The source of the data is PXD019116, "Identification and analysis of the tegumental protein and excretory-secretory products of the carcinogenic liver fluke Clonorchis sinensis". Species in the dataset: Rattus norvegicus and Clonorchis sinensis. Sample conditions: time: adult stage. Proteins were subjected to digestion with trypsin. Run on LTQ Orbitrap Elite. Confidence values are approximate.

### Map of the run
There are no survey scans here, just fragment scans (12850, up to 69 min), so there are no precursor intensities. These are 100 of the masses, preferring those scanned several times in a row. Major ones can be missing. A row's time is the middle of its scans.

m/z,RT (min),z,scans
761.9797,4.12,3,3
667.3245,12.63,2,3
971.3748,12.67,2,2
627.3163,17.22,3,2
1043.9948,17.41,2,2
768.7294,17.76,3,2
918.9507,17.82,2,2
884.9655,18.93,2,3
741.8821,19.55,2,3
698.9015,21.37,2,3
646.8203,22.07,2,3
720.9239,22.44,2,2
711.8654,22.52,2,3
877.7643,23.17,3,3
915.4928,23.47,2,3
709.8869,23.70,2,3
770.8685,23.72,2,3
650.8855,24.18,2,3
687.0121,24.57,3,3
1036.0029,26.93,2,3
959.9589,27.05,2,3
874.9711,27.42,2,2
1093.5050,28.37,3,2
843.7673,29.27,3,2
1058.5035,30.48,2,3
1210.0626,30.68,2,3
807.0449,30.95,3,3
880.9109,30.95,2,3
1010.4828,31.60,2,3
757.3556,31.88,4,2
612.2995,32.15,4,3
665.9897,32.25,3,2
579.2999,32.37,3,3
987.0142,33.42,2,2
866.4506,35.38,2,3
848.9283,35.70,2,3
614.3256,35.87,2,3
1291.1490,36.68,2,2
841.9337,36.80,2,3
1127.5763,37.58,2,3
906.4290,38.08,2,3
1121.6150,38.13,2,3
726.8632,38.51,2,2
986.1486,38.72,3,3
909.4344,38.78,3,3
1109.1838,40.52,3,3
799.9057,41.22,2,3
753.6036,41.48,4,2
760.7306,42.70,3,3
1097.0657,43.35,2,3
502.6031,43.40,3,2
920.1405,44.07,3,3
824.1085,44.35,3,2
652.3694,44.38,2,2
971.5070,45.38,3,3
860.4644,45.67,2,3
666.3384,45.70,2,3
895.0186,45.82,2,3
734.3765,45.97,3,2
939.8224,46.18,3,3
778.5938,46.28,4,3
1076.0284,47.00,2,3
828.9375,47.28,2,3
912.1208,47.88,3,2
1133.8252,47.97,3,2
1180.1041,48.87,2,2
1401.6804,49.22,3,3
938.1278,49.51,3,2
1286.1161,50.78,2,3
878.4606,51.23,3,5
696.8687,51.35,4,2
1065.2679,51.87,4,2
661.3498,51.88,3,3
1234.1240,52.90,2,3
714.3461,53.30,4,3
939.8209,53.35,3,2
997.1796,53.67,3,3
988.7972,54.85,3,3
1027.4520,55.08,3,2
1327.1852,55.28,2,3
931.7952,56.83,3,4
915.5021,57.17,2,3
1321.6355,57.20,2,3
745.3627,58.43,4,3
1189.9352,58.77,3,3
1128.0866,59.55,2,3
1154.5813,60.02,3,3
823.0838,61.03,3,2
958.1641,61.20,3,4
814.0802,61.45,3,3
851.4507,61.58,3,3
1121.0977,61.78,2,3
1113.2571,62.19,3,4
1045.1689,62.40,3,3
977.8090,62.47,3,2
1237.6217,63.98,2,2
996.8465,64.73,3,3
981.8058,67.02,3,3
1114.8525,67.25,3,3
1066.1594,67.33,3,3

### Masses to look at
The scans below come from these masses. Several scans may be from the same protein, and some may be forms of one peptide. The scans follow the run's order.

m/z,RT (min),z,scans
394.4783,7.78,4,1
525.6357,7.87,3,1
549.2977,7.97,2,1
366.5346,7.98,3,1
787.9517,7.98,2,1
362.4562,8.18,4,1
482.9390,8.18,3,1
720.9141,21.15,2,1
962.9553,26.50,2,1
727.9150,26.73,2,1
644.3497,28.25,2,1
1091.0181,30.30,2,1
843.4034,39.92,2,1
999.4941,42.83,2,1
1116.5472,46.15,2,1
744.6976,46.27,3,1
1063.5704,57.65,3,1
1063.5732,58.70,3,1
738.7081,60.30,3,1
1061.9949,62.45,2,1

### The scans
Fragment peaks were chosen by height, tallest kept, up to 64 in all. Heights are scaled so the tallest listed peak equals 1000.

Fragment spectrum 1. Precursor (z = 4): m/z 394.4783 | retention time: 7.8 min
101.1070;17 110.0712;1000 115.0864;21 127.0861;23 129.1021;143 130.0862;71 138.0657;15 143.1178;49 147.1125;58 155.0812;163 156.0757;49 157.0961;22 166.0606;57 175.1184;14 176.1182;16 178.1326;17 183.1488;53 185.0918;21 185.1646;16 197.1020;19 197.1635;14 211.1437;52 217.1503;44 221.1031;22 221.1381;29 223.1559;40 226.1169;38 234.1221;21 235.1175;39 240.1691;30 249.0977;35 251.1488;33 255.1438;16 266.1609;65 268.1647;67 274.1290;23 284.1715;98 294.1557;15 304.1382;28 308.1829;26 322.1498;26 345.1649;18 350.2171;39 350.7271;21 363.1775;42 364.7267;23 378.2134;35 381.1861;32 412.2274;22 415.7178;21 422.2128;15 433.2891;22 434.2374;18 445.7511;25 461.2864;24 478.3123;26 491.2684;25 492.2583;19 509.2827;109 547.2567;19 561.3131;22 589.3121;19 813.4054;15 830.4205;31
Peptide matches:
- KVIHPGLPSHPQHK | 0.90
Interpreted peaks: 147.1125 -> y1 | 284.1715 -> y2 | 412.2274 -> y3 | 509.2827 -> y4 | 255.1438 -> y4++ | 830.4205 -> y7 | 415.7178 -> y7++ | 478.3123 -> b4 | 129.1021 -> y1-H2O | 130.0862 -> y1-NH3 | 266.1609 -> y2-H2O | 491.2684 -> y4-H2O | 492.2583 -> y4-NH3 | 813.4054 -> y7-NH3 | 211.1437 -> b2-NH3 | 461.2864 -> b4-NH3 | 308.1829 -> b6-NH3++ | 364.7267 -> b7-NH3++ | 101.1070 -> a1 | 127.0861 -> internal PG-CO | 155.0812 -> internal PG | 157.0961 -> internal PS-CO | 185.0918 -> internal PS | 223.1559 -> internal IH-CO | 226.1169 -> internal PQ | 235.1175 -> internal HP | 251.1488 -> internal IH | 268.1647 -> internal PGL | 304.1382 -> internal PSH-H2O | 322.1498 -> internal PSH | 350.2171 -> internal VIH | 363.1775 -> internal HPQ | 589.3121 -> internal PGLPSH | 110.0712 -> imm. H

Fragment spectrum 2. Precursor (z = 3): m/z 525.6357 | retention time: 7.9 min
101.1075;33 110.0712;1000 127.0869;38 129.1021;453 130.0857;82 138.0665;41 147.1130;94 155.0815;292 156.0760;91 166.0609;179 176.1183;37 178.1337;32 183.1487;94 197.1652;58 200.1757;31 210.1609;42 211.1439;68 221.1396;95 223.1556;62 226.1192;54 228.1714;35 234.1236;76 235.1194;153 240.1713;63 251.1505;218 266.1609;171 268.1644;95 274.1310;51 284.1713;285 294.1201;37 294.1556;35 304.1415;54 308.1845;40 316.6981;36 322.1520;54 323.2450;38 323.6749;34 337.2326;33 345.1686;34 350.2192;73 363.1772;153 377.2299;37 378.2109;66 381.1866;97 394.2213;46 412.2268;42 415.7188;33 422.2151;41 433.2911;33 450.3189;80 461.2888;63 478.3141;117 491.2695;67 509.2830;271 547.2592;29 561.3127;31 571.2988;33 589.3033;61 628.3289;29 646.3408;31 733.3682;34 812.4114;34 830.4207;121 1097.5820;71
Same neutral mass as scan 1, in a different charge state and at about the same time. Shared peaks include that scan's b4, y1, y2, y3, y4, y7 and y7++.
Peptide matches:
- KVIHPGLPSHPQHK | 0.99
Interpreted peaks: 147.1130 -> y1 | 284.1713 -> y2 | 412.2268 -> y3 | 509.2830 -> y4 | 646.3408 -> y5 | 323.6749 -> y5++ | 733.3682 -> y6 | 830.4207 -> y7 | 415.7188 -> y7++ | 1097.5820 -> y10 | 228.1714 -> b2 | 478.3141 -> b4 | 316.6981 -> b6++ | 129.1021 -> y1-H2O | 130.0857 -> y1-NH3 | 266.1609 -> y2-H2O | 394.2213 -> y3-H2O | 491.2695 -> y4-H2O | 812.4114 -> y7-H2O | 210.1609 -> b2-H2O | 211.1439 -> b2-NH3 | 323.2450 -> b3-H2O | 461.2888 -> b4-NH3 | 308.1845 -> b6-NH3++ | 101.1075 -> a1 | 200.1757 -> a2 | 450.3189 -> a4 | 127.0869 -> internal PG-CO | 155.0815 -> internal PG | 223.1556 -> internal IH-CO | 226.1192 -> internal PQ | 235.1194 -> internal HP | 251.1505 -> internal IH | 268.1644 -> internal PGL | 304.1415 -> internal PSH-H2O | 322.1520 -> internal PSH | 350.2192 -> internal VIH | 363.1772 -> internal HPQ | 547.2592 -> internal PSHPQ | 110.0712 -> imm. H

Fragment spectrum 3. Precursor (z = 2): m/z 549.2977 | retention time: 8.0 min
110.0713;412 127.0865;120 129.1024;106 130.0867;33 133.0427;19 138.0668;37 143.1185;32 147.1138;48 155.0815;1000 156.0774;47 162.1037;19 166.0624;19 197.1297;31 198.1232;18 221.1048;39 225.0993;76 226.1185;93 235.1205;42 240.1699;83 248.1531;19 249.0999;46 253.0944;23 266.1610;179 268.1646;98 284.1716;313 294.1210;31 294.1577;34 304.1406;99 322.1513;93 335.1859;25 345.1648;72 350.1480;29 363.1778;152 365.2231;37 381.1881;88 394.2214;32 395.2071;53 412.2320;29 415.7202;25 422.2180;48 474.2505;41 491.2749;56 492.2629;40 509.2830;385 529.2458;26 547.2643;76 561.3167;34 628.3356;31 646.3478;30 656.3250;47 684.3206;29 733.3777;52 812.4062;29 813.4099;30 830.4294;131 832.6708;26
Against scan 1, this peptide measures about 477.30 Da lighter. Shared peaks include scan 1's y1, y2, y3, y4, y7 and y7++.
Peptide matches:
- PGLPSHPQHK | 0.99
Interpreted peaks: 147.1138 -> y1 | 284.1716 -> y2 | 412.2320 -> y3 | 509.2830 -> y4 | 646.3478 -> y5 | 733.3777 -> y6 | 830.4294 -> y7 | 415.7202 -> y7++ | 155.0815 -> b2 | 268.1646 -> b3 | 365.2231 -> b4 | 129.1024 -> y1-H2O | 130.0867 -> y1-NH3 | 266.1610 -> y2-H2O | 394.2214 -> y3-H2O | 395.2071 -> y3-NH3 | 491.2749 -> y4-H2O | 492.2629 -> y4-NH3 | 812.4062 -> y7-H2O | 813.4099 -> y7-NH3 | 127.0865 -> a2 | 240.1699 -> a3 | 198.1232 -> internal PQ-CO | 225.0993 -> internal SH | 226.1185 -> internal PQ | 235.1205 -> internal HP | 304.1406 -> internal PSH-H2O | 322.1513 -> internal PSH | 363.1778 -> internal HPQ | 547.2643 -> internal PSHPQ | 684.3206 -> internal PSHPQH | 110.0713 -> imm. H

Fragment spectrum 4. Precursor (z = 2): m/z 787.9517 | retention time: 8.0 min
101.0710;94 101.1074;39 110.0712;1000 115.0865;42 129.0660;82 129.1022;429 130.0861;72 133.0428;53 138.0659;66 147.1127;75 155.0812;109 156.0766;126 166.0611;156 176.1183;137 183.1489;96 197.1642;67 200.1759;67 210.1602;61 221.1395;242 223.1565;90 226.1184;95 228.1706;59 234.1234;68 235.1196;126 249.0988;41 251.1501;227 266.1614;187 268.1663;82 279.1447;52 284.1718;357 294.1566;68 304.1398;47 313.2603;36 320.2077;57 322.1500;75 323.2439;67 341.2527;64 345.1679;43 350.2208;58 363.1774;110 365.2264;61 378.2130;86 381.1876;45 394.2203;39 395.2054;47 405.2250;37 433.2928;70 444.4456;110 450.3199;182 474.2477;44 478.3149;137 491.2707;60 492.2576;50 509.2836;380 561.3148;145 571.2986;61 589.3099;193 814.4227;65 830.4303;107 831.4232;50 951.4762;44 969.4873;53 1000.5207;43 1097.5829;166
The same neutral mass as scan 2, in a different charge state and at about the same time. Recurring here: scan 2's b2, b4, y1, y2, y4, y7 and y10.
Peptide matches:
- KVIHPGLPSHPQHK | 0.99
Interpreted peaks: 147.1127 -> y1 | 284.1718 -> y2 | 509.2836 -> y4 | 830.4303 -> y7 | 1000.5207 -> y9 | 1097.5829 -> y10 | 228.1706 -> b2 | 341.2527 -> b3 | 478.3149 -> b4 | 129.1022 -> y1-H2O | 130.0861 -> y1-NH3 | 266.1614 -> y2-H2O | 394.2203 -> y3-H2O | 395.2054 -> y3-NH3 | 491.2707 -> y4-H2O | 492.2576 -> y4-NH3 | 210.1602 -> b2-H2O | 323.2439 -> b3-H2O | 101.1074 -> a1 | 200.1759 -> a2 | 313.2603 -> a3 | 450.3199 -> a4 | 268.1663 -> internal PGL | 304.1398 -> internal PSH-H2O | 322.1500 -> internal PSH | 350.2208 -> internal VIH | 363.1774 -> internal HPQ | 405.2250 -> internal IHPG | 589.3099 -> internal PGLPSH | 101.0710 -> imm. Q | 110.0712 -> imm. H

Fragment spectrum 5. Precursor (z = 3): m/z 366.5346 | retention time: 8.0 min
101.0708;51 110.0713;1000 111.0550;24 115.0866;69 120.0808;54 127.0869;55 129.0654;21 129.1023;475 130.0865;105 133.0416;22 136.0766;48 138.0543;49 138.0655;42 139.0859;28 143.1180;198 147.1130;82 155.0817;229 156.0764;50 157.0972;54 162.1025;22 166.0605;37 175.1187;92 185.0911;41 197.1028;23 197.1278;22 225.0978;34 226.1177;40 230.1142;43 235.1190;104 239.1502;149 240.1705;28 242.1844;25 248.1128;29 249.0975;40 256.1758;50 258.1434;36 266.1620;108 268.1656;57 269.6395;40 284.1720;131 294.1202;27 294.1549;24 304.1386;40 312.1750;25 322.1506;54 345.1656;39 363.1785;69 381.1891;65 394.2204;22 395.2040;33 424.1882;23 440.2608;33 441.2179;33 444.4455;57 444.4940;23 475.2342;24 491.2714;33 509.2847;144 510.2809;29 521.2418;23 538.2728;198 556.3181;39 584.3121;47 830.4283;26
Same neutral mass as scan 3, in a different charge state and at about the same time. Recurring here: scan 3's b2, b3, y1, y2, y4 and y7.
Peptide matches:
- PGLPSHPQHK | 0.99
Interpreted peaks: 147.1130 -> y1 | 284.1720 -> y2 | 509.2847 -> y4 | 830.4283 -> y7 | 155.0817 -> b2 | 268.1656 -> b3 | 129.1023 -> y1-H2O | 130.0865 -> y1-NH3 | 266.1620 -> y2-H2O | 394.2204 -> y3-H2O | 395.2040 -> y3-NH3 | 491.2714 -> y4-H2O | 127.0869 -> a2 | 240.1705 -> a3 | 304.1386 -> internal PSH-H2O | 322.1506 -> internal PSH | 363.1785 -> internal HPQ | 101.0708 -> imm. Q | 110.0713 -> imm. H

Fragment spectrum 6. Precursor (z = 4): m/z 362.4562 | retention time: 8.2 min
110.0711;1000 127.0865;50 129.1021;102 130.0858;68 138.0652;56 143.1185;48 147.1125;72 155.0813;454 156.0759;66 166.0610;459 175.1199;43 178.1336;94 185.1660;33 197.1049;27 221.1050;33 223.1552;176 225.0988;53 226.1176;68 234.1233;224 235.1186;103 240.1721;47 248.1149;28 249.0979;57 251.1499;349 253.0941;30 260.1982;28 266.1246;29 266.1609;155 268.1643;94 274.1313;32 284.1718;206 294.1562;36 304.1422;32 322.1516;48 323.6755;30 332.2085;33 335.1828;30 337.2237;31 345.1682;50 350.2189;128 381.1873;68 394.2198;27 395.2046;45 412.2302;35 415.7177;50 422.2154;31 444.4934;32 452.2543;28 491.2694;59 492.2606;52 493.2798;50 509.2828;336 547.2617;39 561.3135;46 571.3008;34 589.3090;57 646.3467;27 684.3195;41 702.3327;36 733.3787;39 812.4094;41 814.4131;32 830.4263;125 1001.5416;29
Against scan 1, this peptide measures about 128.09 Da lighter. The peaks in common include scan 1's y1, y2, y3, y4, y7 and y7++. Shifted by that mass: that scan's b4 to 350.2189 (b3 here).
Peptide matches:
- VIHPGLPSHPQHK | 0.99
Interpreted peaks: 147.1125 -> y1 | 284.1718 -> y2 | 412.2302 -> y3 | 509.2828 -> y4 | 646.3467 -> y5 | 323.6755 -> y5++ | 733.3787 -> y6 | 830.4263 -> y7 | 415.7177 -> y7++ | 350.2189 -> b3 | 129.1021 -> y1-H2O | 130.0858 -> y1-NH3 | 266.1609 -> y2-H2O | 394.2198 -> y3-H2O | 395.2046 -> y3-NH3 | 491.2694 -> y4-H2O | 492.2606 -> y4-NH3 | 812.4094 -> y7-H2O | 332.2085 -> b3-H2O | 185.1660 -> a2 | 268.1643 -> internal PGL | 304.1422 -> internal PSH-H2O | 322.1516 -> internal PSH | 452.2543 -> internal PGLPS | 547.2617 -> internal PSHPQ | 589.3090 -> internal PGLPSH | 684.3195 -> internal PSHPQH | 110.0711 -> imm. H

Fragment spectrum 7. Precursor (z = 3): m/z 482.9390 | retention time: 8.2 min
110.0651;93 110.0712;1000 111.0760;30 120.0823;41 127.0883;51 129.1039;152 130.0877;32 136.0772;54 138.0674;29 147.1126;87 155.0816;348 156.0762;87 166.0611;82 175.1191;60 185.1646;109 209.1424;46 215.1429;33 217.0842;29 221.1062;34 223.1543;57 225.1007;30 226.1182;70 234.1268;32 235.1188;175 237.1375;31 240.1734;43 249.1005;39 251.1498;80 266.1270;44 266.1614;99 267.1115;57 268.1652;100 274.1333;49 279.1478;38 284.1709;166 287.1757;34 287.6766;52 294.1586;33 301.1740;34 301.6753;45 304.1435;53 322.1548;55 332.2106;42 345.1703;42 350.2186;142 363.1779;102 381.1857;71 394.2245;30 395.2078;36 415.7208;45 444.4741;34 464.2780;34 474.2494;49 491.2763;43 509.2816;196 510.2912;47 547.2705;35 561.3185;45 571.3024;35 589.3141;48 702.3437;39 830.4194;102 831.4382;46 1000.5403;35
The same neutral mass as scan 6, in a different charge state and at about the same time. The peaks in common include scan 6's b3, y1, y2, y4, y7 and y7++.
Peptide matches:
- VIHPGLPSHPQHK | 0.99
Interpreted peaks: 147.1126 -> y1 | 284.1709 -> y2 | 509.2816 -> y4 | 830.4194 -> y7 | 415.7208 -> y7++ | 1000.5403 -> y9 | 350.2186 -> b3 | 130.0877 -> y1-NH3 | 266.1614 -> y2-H2O | 395.2078 -> y3-NH3 | 332.2106 -> b3-H2O | 185.1646 -> a2 | 268.1652 -> internal PGL | 363.1779 -> internal HPQ | 110.0712 -> imm. H | 111.0760 -> imm. H iso1

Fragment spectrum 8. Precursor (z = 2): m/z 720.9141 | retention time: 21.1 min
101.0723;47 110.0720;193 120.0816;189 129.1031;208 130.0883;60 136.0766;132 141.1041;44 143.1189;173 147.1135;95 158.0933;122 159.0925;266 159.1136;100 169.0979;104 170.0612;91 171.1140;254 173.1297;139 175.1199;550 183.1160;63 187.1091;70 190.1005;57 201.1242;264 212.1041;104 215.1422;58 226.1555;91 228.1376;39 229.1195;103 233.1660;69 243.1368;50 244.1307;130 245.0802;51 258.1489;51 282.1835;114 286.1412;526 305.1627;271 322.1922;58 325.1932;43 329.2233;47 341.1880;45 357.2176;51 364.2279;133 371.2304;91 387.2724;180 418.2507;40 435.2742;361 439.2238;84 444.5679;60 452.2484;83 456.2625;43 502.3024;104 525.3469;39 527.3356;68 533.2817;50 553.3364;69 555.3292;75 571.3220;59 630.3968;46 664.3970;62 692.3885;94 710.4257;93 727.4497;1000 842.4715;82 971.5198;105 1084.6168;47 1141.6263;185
Peptide matches:
- LSVGLEDPKDLVR | 0.99
Interpreted peaks: 175.1199 -> y1 | 387.2724 -> y3 | 502.3024 -> y4 | 630.3968 -> y5 | 727.4497 -> y6 | 364.2279 -> y6++ | 842.4715 -> y7 | 971.5198 -> y8 | 1084.6168 -> y9 | 1141.6263 -> y10 | 571.3220 -> y10++ | 201.1242 -> b2 | 357.2176 -> b4 | 158.0933 -> y1-NH3 | 710.4257 -> y6-NH3 | 183.1160 -> b2-H2O | 282.1835 -> b3-H2O | 173.1297 -> a2 | 244.1307 -> internal SVG | 553.3364 -> internal PKDLV

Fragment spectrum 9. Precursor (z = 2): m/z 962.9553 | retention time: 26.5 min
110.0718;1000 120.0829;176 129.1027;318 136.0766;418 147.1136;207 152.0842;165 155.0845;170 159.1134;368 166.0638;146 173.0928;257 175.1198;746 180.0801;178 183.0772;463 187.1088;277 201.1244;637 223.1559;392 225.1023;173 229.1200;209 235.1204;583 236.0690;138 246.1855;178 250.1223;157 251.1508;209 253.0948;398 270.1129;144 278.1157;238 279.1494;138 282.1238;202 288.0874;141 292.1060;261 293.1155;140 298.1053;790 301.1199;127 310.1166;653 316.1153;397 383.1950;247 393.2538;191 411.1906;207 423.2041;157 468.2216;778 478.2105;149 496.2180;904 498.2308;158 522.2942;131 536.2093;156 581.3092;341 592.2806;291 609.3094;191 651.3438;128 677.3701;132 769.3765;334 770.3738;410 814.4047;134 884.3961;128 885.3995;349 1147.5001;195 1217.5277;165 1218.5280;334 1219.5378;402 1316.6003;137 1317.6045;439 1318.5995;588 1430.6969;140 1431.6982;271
Peptide matches:
- SVGDHIVAFDDMYGGSVR | 0.90
Interpreted peaks: 175.1198 -> y1 | 769.3765 -> y7 | 884.3961 -> y8 | 1217.5277 -> y11 | 1316.6003 -> y12 | 187.1088 -> b2 | 496.2180 -> b5 | 478.2105 -> b5-H2O | 159.1134 -> a2 | 468.2216 -> a5 | 278.1157 -> internal YGG | 310.1166 -> internal GDH | 423.2041 -> internal GDHI | 110.0718 -> imm. H | 120.0829 -> imm. F | 136.0766 -> imm. Y

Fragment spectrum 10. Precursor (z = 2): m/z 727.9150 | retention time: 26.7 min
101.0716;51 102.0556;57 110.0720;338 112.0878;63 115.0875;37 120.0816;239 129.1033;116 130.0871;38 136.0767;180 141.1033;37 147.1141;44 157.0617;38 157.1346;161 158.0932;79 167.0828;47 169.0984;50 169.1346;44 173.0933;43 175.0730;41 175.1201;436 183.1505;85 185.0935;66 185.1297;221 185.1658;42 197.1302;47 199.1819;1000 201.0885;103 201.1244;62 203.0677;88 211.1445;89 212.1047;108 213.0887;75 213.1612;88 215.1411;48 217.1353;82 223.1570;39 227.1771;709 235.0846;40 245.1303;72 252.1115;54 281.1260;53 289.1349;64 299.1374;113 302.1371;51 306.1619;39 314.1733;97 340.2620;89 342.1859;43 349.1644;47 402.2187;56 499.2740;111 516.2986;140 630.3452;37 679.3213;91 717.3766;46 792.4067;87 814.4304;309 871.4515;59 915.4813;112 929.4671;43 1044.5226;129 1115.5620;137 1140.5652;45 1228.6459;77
Peptide matches:
- LILAETPSNPLMR | 0.99
Interpreted peaks: 175.1201 -> y1 | 306.1619 -> y2 | 516.2986 -> y4 | 630.3452 -> y5 | 717.3766 -> y6 | 814.4304 -> y7 | 915.4813 -> y8 | 1044.5226 -> y9 | 1115.5620 -> y10 | 1228.6459 -> y11 | 227.1771 -> b2 | 340.2620 -> b3 | 158.0932 -> y1-NH3 | 289.1349 -> y2-NH3 | 402.2187 -> y3-NH3 | 499.2740 -> y4-NH3 | 199.1819 -> a2 | 157.1346 -> internal LA-CO | 167.0828 -> internal PS-H2O | 173.0933 -> internal AE-CO | 183.1505 -> internal PL-CO | 185.0935 -> internal PS | 185.1297 -> internal LA | 201.0885 -> internal AE | 211.1445 -> internal PL | 212.1047 -> internal NP | 281.1260 -> internal PSN-H2O | 299.1374 -> internal PSN | 302.1371 -> internal AET | 314.1733 -> internal LAE | 342.1859 -> internal PLM | 102.0556 -> imm. E | 112.0878 -> imm. R-NH3

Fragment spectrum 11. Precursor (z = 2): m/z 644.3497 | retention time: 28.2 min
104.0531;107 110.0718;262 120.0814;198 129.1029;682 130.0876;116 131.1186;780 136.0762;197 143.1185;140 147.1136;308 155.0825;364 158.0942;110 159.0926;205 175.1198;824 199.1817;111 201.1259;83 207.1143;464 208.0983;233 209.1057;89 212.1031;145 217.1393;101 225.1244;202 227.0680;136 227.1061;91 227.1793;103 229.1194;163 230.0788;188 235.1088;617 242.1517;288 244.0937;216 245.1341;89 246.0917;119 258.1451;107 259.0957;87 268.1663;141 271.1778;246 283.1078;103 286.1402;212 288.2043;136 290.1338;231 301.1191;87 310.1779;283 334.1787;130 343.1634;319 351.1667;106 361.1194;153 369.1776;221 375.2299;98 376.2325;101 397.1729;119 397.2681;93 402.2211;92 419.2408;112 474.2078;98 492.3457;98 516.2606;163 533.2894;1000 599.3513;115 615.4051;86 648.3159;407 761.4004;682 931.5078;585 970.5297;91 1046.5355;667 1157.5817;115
Peptide matches:
- LQN(deam)GILDNMIR | 0.99
Interpreted peaks: 175.1198 -> y1 | 288.2043 -> y2 | 419.2408 -> y3 | 533.2894 -> y4 | 648.3159 -> y5 | 761.4004 -> y6 | 931.5078 -> y8 | 1046.5355 -> y9 | 242.1517 -> b2 | 158.0942 -> y1-NH3 | 271.1778 -> y2-NH3 | 402.2211 -> y3-NH3 | 516.2606 -> y4-NH3 | 225.1244 -> b2-NH3 | 397.1729 -> b4-NH3 | 286.1402 -> internal N(deam)GI | 343.1634 -> internal LDN | 361.1194 -> internal DNM | 474.2078 -> internal LDNM | 104.0531 -> imm. M

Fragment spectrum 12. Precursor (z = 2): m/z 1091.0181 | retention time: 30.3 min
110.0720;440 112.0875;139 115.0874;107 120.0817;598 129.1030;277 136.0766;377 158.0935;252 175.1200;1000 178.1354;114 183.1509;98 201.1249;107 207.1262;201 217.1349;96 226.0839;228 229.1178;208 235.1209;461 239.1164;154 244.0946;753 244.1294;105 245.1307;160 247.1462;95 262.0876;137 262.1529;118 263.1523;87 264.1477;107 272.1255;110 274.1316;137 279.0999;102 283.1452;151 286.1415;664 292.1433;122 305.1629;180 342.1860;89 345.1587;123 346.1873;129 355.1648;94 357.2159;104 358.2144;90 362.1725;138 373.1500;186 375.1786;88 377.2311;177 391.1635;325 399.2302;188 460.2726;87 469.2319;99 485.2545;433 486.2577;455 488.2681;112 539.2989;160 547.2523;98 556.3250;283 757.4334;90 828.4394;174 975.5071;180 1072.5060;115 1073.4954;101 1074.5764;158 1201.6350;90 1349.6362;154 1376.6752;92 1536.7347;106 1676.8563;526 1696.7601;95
Peptide matches:
- IDGVTC(cam)SVC(cam)DVFGSQPIGNR | 0.99
Interpreted peaks: 175.1200 -> y1 | 346.1873 -> y3 | 556.3250 -> y5 | 828.4394 -> y8 | 975.5071 -> y9 | 1074.5764 -> y10 | 1349.6362 -> y12 | 229.1178 -> b2 | 286.1415 -> b3 | 486.2577 -> b5 | 158.0935 -> y1-NH3 | 539.2989 -> y5-NH3 | 201.1249 -> a2 | 272.1255 -> internal DGV | 362.1725 -> internal DVF | 112.0875 -> imm. R-NH3 | 120.0817 -> imm. F

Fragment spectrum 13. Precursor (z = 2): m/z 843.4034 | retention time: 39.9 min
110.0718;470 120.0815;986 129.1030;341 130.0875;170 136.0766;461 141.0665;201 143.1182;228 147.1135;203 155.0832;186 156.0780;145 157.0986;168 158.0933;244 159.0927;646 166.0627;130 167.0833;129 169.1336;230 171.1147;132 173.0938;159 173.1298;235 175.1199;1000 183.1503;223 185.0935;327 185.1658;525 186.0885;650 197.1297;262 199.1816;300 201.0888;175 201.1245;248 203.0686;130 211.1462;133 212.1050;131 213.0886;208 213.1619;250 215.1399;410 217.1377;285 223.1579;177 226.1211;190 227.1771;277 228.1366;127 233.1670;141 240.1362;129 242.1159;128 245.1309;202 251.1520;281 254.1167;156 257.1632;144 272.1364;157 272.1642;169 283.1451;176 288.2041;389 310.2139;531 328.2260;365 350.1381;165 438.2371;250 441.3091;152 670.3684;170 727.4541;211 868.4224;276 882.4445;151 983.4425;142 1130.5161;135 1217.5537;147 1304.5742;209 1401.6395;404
Peptide matches:
- GGAVPSSFDC(cam)FLC(cam)LR | 0.99
Interpreted peaks: 175.1199 -> y1 | 288.2041 -> y2 | 868.4224 -> y6 | 983.4425 -> y7 | 1130.5161 -> y8 | 1217.5537 -> y9 | 1304.5742 -> y10 | 1401.6395 -> y11 | 186.0885 -> b3 | 158.0933 -> a3 | 228.1366 -> internal GAV | 350.1381 -> internal SFD | 120.0815 -> imm. F

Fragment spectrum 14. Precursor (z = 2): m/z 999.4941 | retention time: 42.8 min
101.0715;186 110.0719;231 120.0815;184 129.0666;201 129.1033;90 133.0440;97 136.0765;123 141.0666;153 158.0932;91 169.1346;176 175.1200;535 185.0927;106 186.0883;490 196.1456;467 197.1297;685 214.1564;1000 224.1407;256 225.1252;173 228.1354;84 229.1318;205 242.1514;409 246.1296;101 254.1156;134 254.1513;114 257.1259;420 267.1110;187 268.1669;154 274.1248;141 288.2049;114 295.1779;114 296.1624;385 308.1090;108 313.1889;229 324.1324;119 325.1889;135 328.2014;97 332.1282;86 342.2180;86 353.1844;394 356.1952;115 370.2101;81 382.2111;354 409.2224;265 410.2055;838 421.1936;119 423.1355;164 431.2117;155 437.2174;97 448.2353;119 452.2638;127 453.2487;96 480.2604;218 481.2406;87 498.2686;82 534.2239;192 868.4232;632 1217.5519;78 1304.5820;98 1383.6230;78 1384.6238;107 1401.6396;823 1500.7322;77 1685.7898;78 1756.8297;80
Relative to scan 13, the neutral mass is about 312.18 Da heavier. Recurring here: that scan's y1, y2, y6, y9, y10 and y11. Moved by the same mass: scan 13's b3 to 498.2686 (b6 here).
Peptide matches:
- QLAGGAVPSSFDC(cam)FLC(cam)LR | 0.99
Interpreted peaks: 175.1200 -> y1 | 288.2049 -> y2 | 448.2353 -> y3 | 868.4232 -> y6 | 1217.5519 -> y9 | 1304.5820 -> y10 | 1401.6396 -> y11 | 1685.7898 -> y15 | 1756.8297 -> y16 | 242.1514 -> b2 | 313.1889 -> b3 | 370.2101 -> b4 | 498.2686 -> b6 | 158.0932 -> y1-NH3 | 431.2117 -> y3-NH3 | 1383.6230 -> y11-H2O | 224.1407 -> b2-H2O | 225.1252 -> b2-NH3 | 295.1779 -> b3-H2O | 296.1624 -> b3-NH3 | 353.1844 -> b4-NH3 | 409.2224 -> b5-H2O | 410.2055 -> b5-NH3 | 480.2604 -> b6-H2O | 481.2406 -> b6-NH3 | 101.0715 -> a1 | 214.1564 -> a2 | 342.2180 -> a4 | 129.0666 -> internal AG | 169.1346 -> internal VP-CO | 185.0927 -> internal PS | 186.0883 -> internal AGG | 197.1297 -> internal VP | 228.1354 -> internal GAV | 246.1296 -> internal LC(cam)-CO | 257.1259 -> internal AGGA | 268.1669 -> internal AVP | 274.1248 -> internal LC(cam) | 308.1090 -> internal C(cam)F | 325.1889 -> internal GAVP | 421.1936 -> internal C(cam)FL | 423.1355 -> internal FDC(cam) | 534.2239 -> internal PSSFD | 120.0815 -> imm. F | 133.0440 -> imm. C(cam) | 1384.6238 -> y11-H2O iso1

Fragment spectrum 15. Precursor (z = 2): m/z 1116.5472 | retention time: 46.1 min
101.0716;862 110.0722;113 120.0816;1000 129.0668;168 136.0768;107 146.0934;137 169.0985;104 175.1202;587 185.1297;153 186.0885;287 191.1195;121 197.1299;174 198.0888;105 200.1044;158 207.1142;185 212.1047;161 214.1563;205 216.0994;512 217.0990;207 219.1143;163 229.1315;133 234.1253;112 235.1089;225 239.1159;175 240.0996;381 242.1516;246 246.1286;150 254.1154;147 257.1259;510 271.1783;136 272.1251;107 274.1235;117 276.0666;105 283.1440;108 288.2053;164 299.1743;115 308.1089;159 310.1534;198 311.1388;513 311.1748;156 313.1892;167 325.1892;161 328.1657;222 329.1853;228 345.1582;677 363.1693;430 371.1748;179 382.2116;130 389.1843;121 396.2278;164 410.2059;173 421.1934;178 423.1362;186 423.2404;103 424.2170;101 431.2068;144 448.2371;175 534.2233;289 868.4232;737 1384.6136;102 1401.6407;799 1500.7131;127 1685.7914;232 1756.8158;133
Compared with scan 14, this peptide measures about 234.11 Da heavier. Recurring here: that scan's y1, y2, y3, y6, y11, y15 and y16.
Peptide matches:
- FSQLAGGAVPSSFDC(cam)FLC(cam)LR | 0.99
Interpreted peaks: 175.1202 -> y1 | 288.2053 -> y2 | 448.2371 -> y3 | 868.4232 -> y6 | 1401.6407 -> y11 | 1500.7131 -> y12 | 1685.7914 -> y15 | 1756.8158 -> y16 | 235.1089 -> b2 | 363.1693 -> b3 | 271.1783 -> y2-NH3 | 431.2068 -> y3-NH3 | 1384.6136 -> y11-NH3 | 217.0990 -> b2-H2O | 345.1582 -> b3-H2O | 207.1142 -> a2 | 186.0885 -> internal AGG | 242.1516 -> internal LAG | 254.1154 -> internal PSS-H2O | 257.1259 -> internal AGGA | 272.1251 -> internal PSS | 299.1743 -> internal LAGG | 311.1748 -> internal SQL-H2O | 313.1892 -> internal QLA | 325.1892 -> internal GAVP | 329.1853 -> internal SQL | 421.1934 -> internal C(cam)FL | 423.1362 -> internal FDC(cam) | 534.2233 -> internal PSSFD | 101.0716 -> imm. Q | 120.0816 -> imm. F

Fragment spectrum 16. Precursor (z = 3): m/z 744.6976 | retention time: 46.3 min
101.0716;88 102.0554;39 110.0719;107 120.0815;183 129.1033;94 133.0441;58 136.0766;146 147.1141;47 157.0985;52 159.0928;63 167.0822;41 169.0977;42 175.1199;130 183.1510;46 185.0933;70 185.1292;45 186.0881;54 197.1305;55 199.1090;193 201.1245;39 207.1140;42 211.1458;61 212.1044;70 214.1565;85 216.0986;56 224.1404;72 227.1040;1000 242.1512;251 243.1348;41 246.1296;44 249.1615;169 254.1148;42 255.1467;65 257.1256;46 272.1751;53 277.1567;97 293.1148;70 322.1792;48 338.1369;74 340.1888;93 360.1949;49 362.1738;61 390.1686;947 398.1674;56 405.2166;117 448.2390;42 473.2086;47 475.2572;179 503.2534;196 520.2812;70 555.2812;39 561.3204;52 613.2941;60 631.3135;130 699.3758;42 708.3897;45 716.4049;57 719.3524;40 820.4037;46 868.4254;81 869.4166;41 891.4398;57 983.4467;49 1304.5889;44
Same neutral mass as scan 15, at another charge and at about the same time. Shared peaks include scan 15's y1, y3 and y6.
Peptide matches:
- FSQLAGGAVPSSFDC(cam)FLC(cam)LR | 0.90
Interpreted peaks: 175.1199 -> y1 | 448.2390 -> y3 | 561.3204 -> y4 | 708.3897 -> y5 | 868.4254 -> y6 | 983.4467 -> y7 | 1304.5889 -> y10 | 207.1140 -> a2 | 101.0716 -> imm. Q | 120.0815 -> imm. F | 133.0441 -> imm. C(cam)

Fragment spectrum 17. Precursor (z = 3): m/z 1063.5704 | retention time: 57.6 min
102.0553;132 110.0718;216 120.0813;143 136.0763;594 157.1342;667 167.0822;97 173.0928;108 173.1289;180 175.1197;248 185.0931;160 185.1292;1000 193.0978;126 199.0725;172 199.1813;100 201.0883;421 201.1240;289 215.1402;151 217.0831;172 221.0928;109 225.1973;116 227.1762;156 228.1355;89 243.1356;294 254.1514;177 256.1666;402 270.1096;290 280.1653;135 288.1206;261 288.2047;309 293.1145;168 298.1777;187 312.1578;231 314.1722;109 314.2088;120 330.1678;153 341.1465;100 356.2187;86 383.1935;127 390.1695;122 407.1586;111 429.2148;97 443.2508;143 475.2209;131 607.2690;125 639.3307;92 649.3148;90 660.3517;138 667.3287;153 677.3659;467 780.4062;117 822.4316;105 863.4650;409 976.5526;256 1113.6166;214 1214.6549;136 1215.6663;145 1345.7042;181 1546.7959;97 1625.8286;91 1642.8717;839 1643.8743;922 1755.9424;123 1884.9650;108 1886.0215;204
Peptide matches:
- ALAESLGGYESLIEIPSIMTHISVPYEIR | 0.99
Interpreted peaks: 175.1197 -> y1 | 288.2047 -> y2 | 677.3659 -> y5 | 863.4650 -> y7 | 976.5526 -> y8 | 1113.6166 -> y9 | 1214.6549 -> y10 | 1345.7042 -> y11 | 1642.8717 -> y14 | 1755.9424 -> y15 | 185.1292 -> b2 | 256.1666 -> b3 | 1546.7959 -> b15 | 1643.8743 -> b16 | 1625.8286 -> b16-H2O | 157.1342 -> a2 | 167.0822 -> internal PS-H2O | 173.0928 -> internal AE-CO | 173.1289 -> internal SL-CO | 185.0931 -> internal PS | 193.0978 -> internal GY-CO | 199.0725 -> internal ES-H2O | 199.1813 -> internal LI-CO | 201.0883 -> internal AE | 201.1240 -> internal SL | 215.1402 -> internal IE-CO | 217.0831 -> internal ES | 221.0928 -> internal GY | 227.1762 -> internal LI | 228.1355 -> internal LGG | 243.1356 -> internal IE | 270.1096 -> internal AES-H2O | 280.1653 -> internal IPS-H2O | 288.1206 -> internal AES | 293.1145 -> internal YE | 298.1777 -> internal IPS | 312.1578 -> internal ESL-H2O | 314.1722 -> internal LAE | 314.2088 -> internal SLI | 330.1678 -> internal ESL | 356.2187 -> internal LIE | 390.1695 -> internal PYE | 407.1586 -> internal GGYE | 443.2508 -> internal ESLI | 667.3287 -> internal PSIMTH | 102.0553 -> imm. E | 110.0718 -> imm. H | 136.0763 -> imm. Y | 1215.6663 -> y10 iso1

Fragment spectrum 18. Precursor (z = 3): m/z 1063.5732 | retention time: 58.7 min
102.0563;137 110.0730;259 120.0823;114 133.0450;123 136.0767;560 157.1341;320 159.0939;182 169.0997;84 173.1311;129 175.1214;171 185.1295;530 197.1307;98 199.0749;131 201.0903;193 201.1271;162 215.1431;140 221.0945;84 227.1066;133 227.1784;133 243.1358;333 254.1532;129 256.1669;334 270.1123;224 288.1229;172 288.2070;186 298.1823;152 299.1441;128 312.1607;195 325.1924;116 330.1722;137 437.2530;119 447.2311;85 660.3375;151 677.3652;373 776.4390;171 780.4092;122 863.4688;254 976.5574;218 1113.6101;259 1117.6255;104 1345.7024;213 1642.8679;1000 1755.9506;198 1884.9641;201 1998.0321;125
Same precursor as scan 17. The peaks in common include scan 17's y2, y5, y7, y8, y9, y11, y14 and y15.
Peptide matches:
- ALAESLGGYESLIEIPSIMTHISVPYEIR | 0.90
Interpreted peaks: 175.1214 -> y1 | 288.2070 -> y2 | 677.3652 -> y5 | 776.4390 -> y6 | 863.4688 -> y7 | 976.5574 -> y8 | 1113.6101 -> y9 | 1345.7024 -> y11 | 1642.8679 -> y14 | 1755.9506 -> y15 | 185.1295 -> b2 | 256.1669 -> b3 | 660.3375 -> y5-NH3 | 157.1341 -> a2 | 197.1307 -> internal VP | 201.0903 -> internal AE | 221.0945 -> internal GY | 227.1784 -> internal LI | 243.1358 -> internal IE | 270.1123 -> internal AES-H2O | 288.1229 -> internal AES | 437.2530 -> internal HISV | 102.0563 -> imm. E | 110.0730 -> imm. H | 136.0767 -> imm. Y

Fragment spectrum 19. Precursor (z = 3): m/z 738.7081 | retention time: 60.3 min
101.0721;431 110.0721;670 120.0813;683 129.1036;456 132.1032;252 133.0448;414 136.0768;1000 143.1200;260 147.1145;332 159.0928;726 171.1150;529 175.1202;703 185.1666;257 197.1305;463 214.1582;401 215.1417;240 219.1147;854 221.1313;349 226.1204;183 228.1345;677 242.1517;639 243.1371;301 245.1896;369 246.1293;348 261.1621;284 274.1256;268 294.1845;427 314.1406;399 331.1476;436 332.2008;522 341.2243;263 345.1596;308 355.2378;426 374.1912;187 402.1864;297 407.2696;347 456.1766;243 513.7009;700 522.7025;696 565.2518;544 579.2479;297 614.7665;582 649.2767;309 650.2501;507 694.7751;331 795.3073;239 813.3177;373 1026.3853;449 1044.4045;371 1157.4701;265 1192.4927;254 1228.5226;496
Peptide matches:
- GHHC(cam)SAYSSGLAC(cam)LGAIVQLL | 0.90
Interpreted peaks: 132.1032 -> y1 | 245.1896 -> y2 | 650.2501 -> b6 | 813.3177 -> b7 | 1044.4045 -> b10 | 522.7025 -> b10++ | 579.2479 -> b11++ | 1228.5226 -> b12 | 614.7665 -> b12++ | 694.7751 -> b13++ | 355.2378 -> y3-H2O | 314.1406 -> b3-H2O | 795.3073 -> b7-H2O | 1026.3853 -> b10-H2O | 513.7009 -> b10-H2O++ | 242.1517 -> internal GLA | 331.1476 -> internal C(cam)LG | 345.1596 -> internal LAC(cam) | 402.1864 -> internal GLAC(cam) | 101.0721 -> imm. Q | 110.0721 -> imm. H | 133.0448 -> imm. C(cam) | 136.0768 -> imm. Y

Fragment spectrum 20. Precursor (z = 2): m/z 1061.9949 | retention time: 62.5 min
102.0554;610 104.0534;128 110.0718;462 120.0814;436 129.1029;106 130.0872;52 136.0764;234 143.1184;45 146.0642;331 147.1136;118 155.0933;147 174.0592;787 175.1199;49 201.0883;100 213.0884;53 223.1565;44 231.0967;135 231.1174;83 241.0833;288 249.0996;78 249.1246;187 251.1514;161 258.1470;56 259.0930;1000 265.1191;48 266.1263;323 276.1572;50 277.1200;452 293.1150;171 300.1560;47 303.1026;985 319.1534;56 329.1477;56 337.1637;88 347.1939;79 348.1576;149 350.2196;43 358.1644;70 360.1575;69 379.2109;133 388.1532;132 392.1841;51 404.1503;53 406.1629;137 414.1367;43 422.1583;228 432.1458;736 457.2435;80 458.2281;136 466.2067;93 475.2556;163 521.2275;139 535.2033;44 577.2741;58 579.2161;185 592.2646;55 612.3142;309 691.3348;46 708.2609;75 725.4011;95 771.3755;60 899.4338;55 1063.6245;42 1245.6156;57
Peptide matches:
- (ac)-MEEFEAVYEEVLHQAEK | 0.99
Interpreted peaks: 147.1136 -> y1 | 276.1572 -> y2 | 347.1939 -> y3 | 475.2556 -> y4 | 612.3142 -> y5 | 725.4011 -> y6 | 1245.6156 -> y10 | 174.0592 -> b1 | 303.1026 -> b2 | 432.1458 -> b3 | 579.2161 -> b4 | 708.2609 -> b5 | 129.1029 -> y1-H2O | 130.0872 -> y1-NH3 | 258.1470 -> y2-H2O | 457.2435 -> y4-H2O | 458.2281 -> y4-NH3 | 414.1367 -> b3-H2O | 146.0642 -> a1 | 404.1503 -> a3 | 201.0883 -> internal EA | 223.1565 -> internal LH-CO | 231.0967 -> internal EE-CO | 241.0833 -> internal EE-H2O | 249.1246 -> internal EF-CO | 251.1514 -> internal LH | 259.0930 -> internal EE | 265.1191 -> internal YE-CO | 266.1263 -> internal HQ | 277.1200 -> internal EF | 293.1150 -> internal YE | 300.1560 -> internal EAV | 329.1477 -> internal QAE | 337.1637 -> internal HQA | 348.1576 -> internal FEA | 350.2196 -> internal VLH | 358.1644 -> internal EEV | 379.2109 -> internal LHQ | 388.1532 -> internal EEF-H2O | 392.1841 -> internal VYE | 406.1629 -> internal EEF | 422.1583 -> internal YEE | 466.2067 -> internal HQAE | 521.2275 -> internal VYEE | 535.2033 -> internal EEFE | 102.0554 -> imm. E | 104.0534 -> imm. M | 110.0718 -> imm. H | 120.0814 -> imm. F | 136.0764 -> imm. Y

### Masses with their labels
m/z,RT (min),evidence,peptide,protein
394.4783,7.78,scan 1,KVIHPGLPSHPQHK,Cystathionine gamma-lyase (A0A8T1M4K3)
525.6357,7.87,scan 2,KVIHPGLPSHPQHK,Cystathionine gamma-lyase (A0A8T1M4K3)
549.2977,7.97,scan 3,PGLPSHPQHK,Cystathionine gamma-lyase (A0A8T1M4K3)
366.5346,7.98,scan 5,PGLPSHPQHK,Cystathionine gamma-lyase (A0A8T1M4K3)
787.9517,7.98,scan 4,KVIHPGLPSHPQHK,Cystathionine gamma-lyase (A0A8T1M4K3)
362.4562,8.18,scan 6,VIHPGLPSHPQHK,Cystathionine gamma-lyase (A0A8T1M4K3)
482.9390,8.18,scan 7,VIHPGLPSHPQHK,Cystathionine gamma-lyase (A0A8T1M4K3)
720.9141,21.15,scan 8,LSVGLEDPKDLVR,Cystathionine gamma-lyase (A0A8T1M4K3)
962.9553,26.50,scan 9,SVGDHIVAFDDMYGGSVR,Cystathionine gamma-lyase (A0A8T1M4K3)
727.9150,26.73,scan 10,LILAETPSNPLMR,Cystathionine gamma-lyase (A0A8T1M4K3)
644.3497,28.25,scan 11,LQN(deam)GILDNMIR,Cystathionine gamma-lyase (A0A8T1M4K3)
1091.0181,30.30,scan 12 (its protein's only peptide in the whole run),IDGVTC(cam)SVC(cam)DVFGSQPIGNR,Uncharacterized protein (A0A8T1N034) (rests on one peptide)
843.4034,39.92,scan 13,GGAVPSSFDC(cam)FLC(cam)LR,Cystathionine gamma-lyase (A0A8T1M4K3)
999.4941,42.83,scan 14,QLAGGAVPSSFDC(cam)FLC(cam)LR,Cystathionine gamma-lyase (A0A8T1M4K3)
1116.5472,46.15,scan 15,FSQLAGGAVPSSFDC(cam)FLC(cam)LR,Cystathionine gamma-lyase (A0A8T1M4K3)
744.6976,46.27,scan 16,FSQLAGGAVPSSFDC(cam)FLC(cam)LR,Cystathionine gamma-lyase (A0A8T1M4K3)
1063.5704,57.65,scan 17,ALAESLGGYESLIEIPSIMTHISVPYEIR,Cystathionine gamma-lyase (A0A8T1M4K3)
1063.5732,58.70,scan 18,ALAESLGGYESLIEIPSIMTHISVPYEIR,Cystathionine gamma-lyase (A0A8T1M4K3)
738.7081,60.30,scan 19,GHHC(cam)SAYSSGLAC(cam)LGAIVQLL,Cystathionine gamma-lyase (A0A8T1M4K3)
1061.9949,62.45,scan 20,(ac)-MEEFEAVYEEVLHQAEK,Cystathionine gamma-lyase (A0A8T1M4K3)

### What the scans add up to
- Scans 1, 2, 3, 4, 5, 6, 7, 8, 9, 10, 11, 13, 14, 15, 16, 17, 18, 19 and 20: 13 peptides of Cystathionine gamma-lyase (CSKR_101598, A0A8T1M4K3). These scans cover residues 1-17, 93-131, 165-177, 252-271, 302-315 and 350-402 of its 415 residues.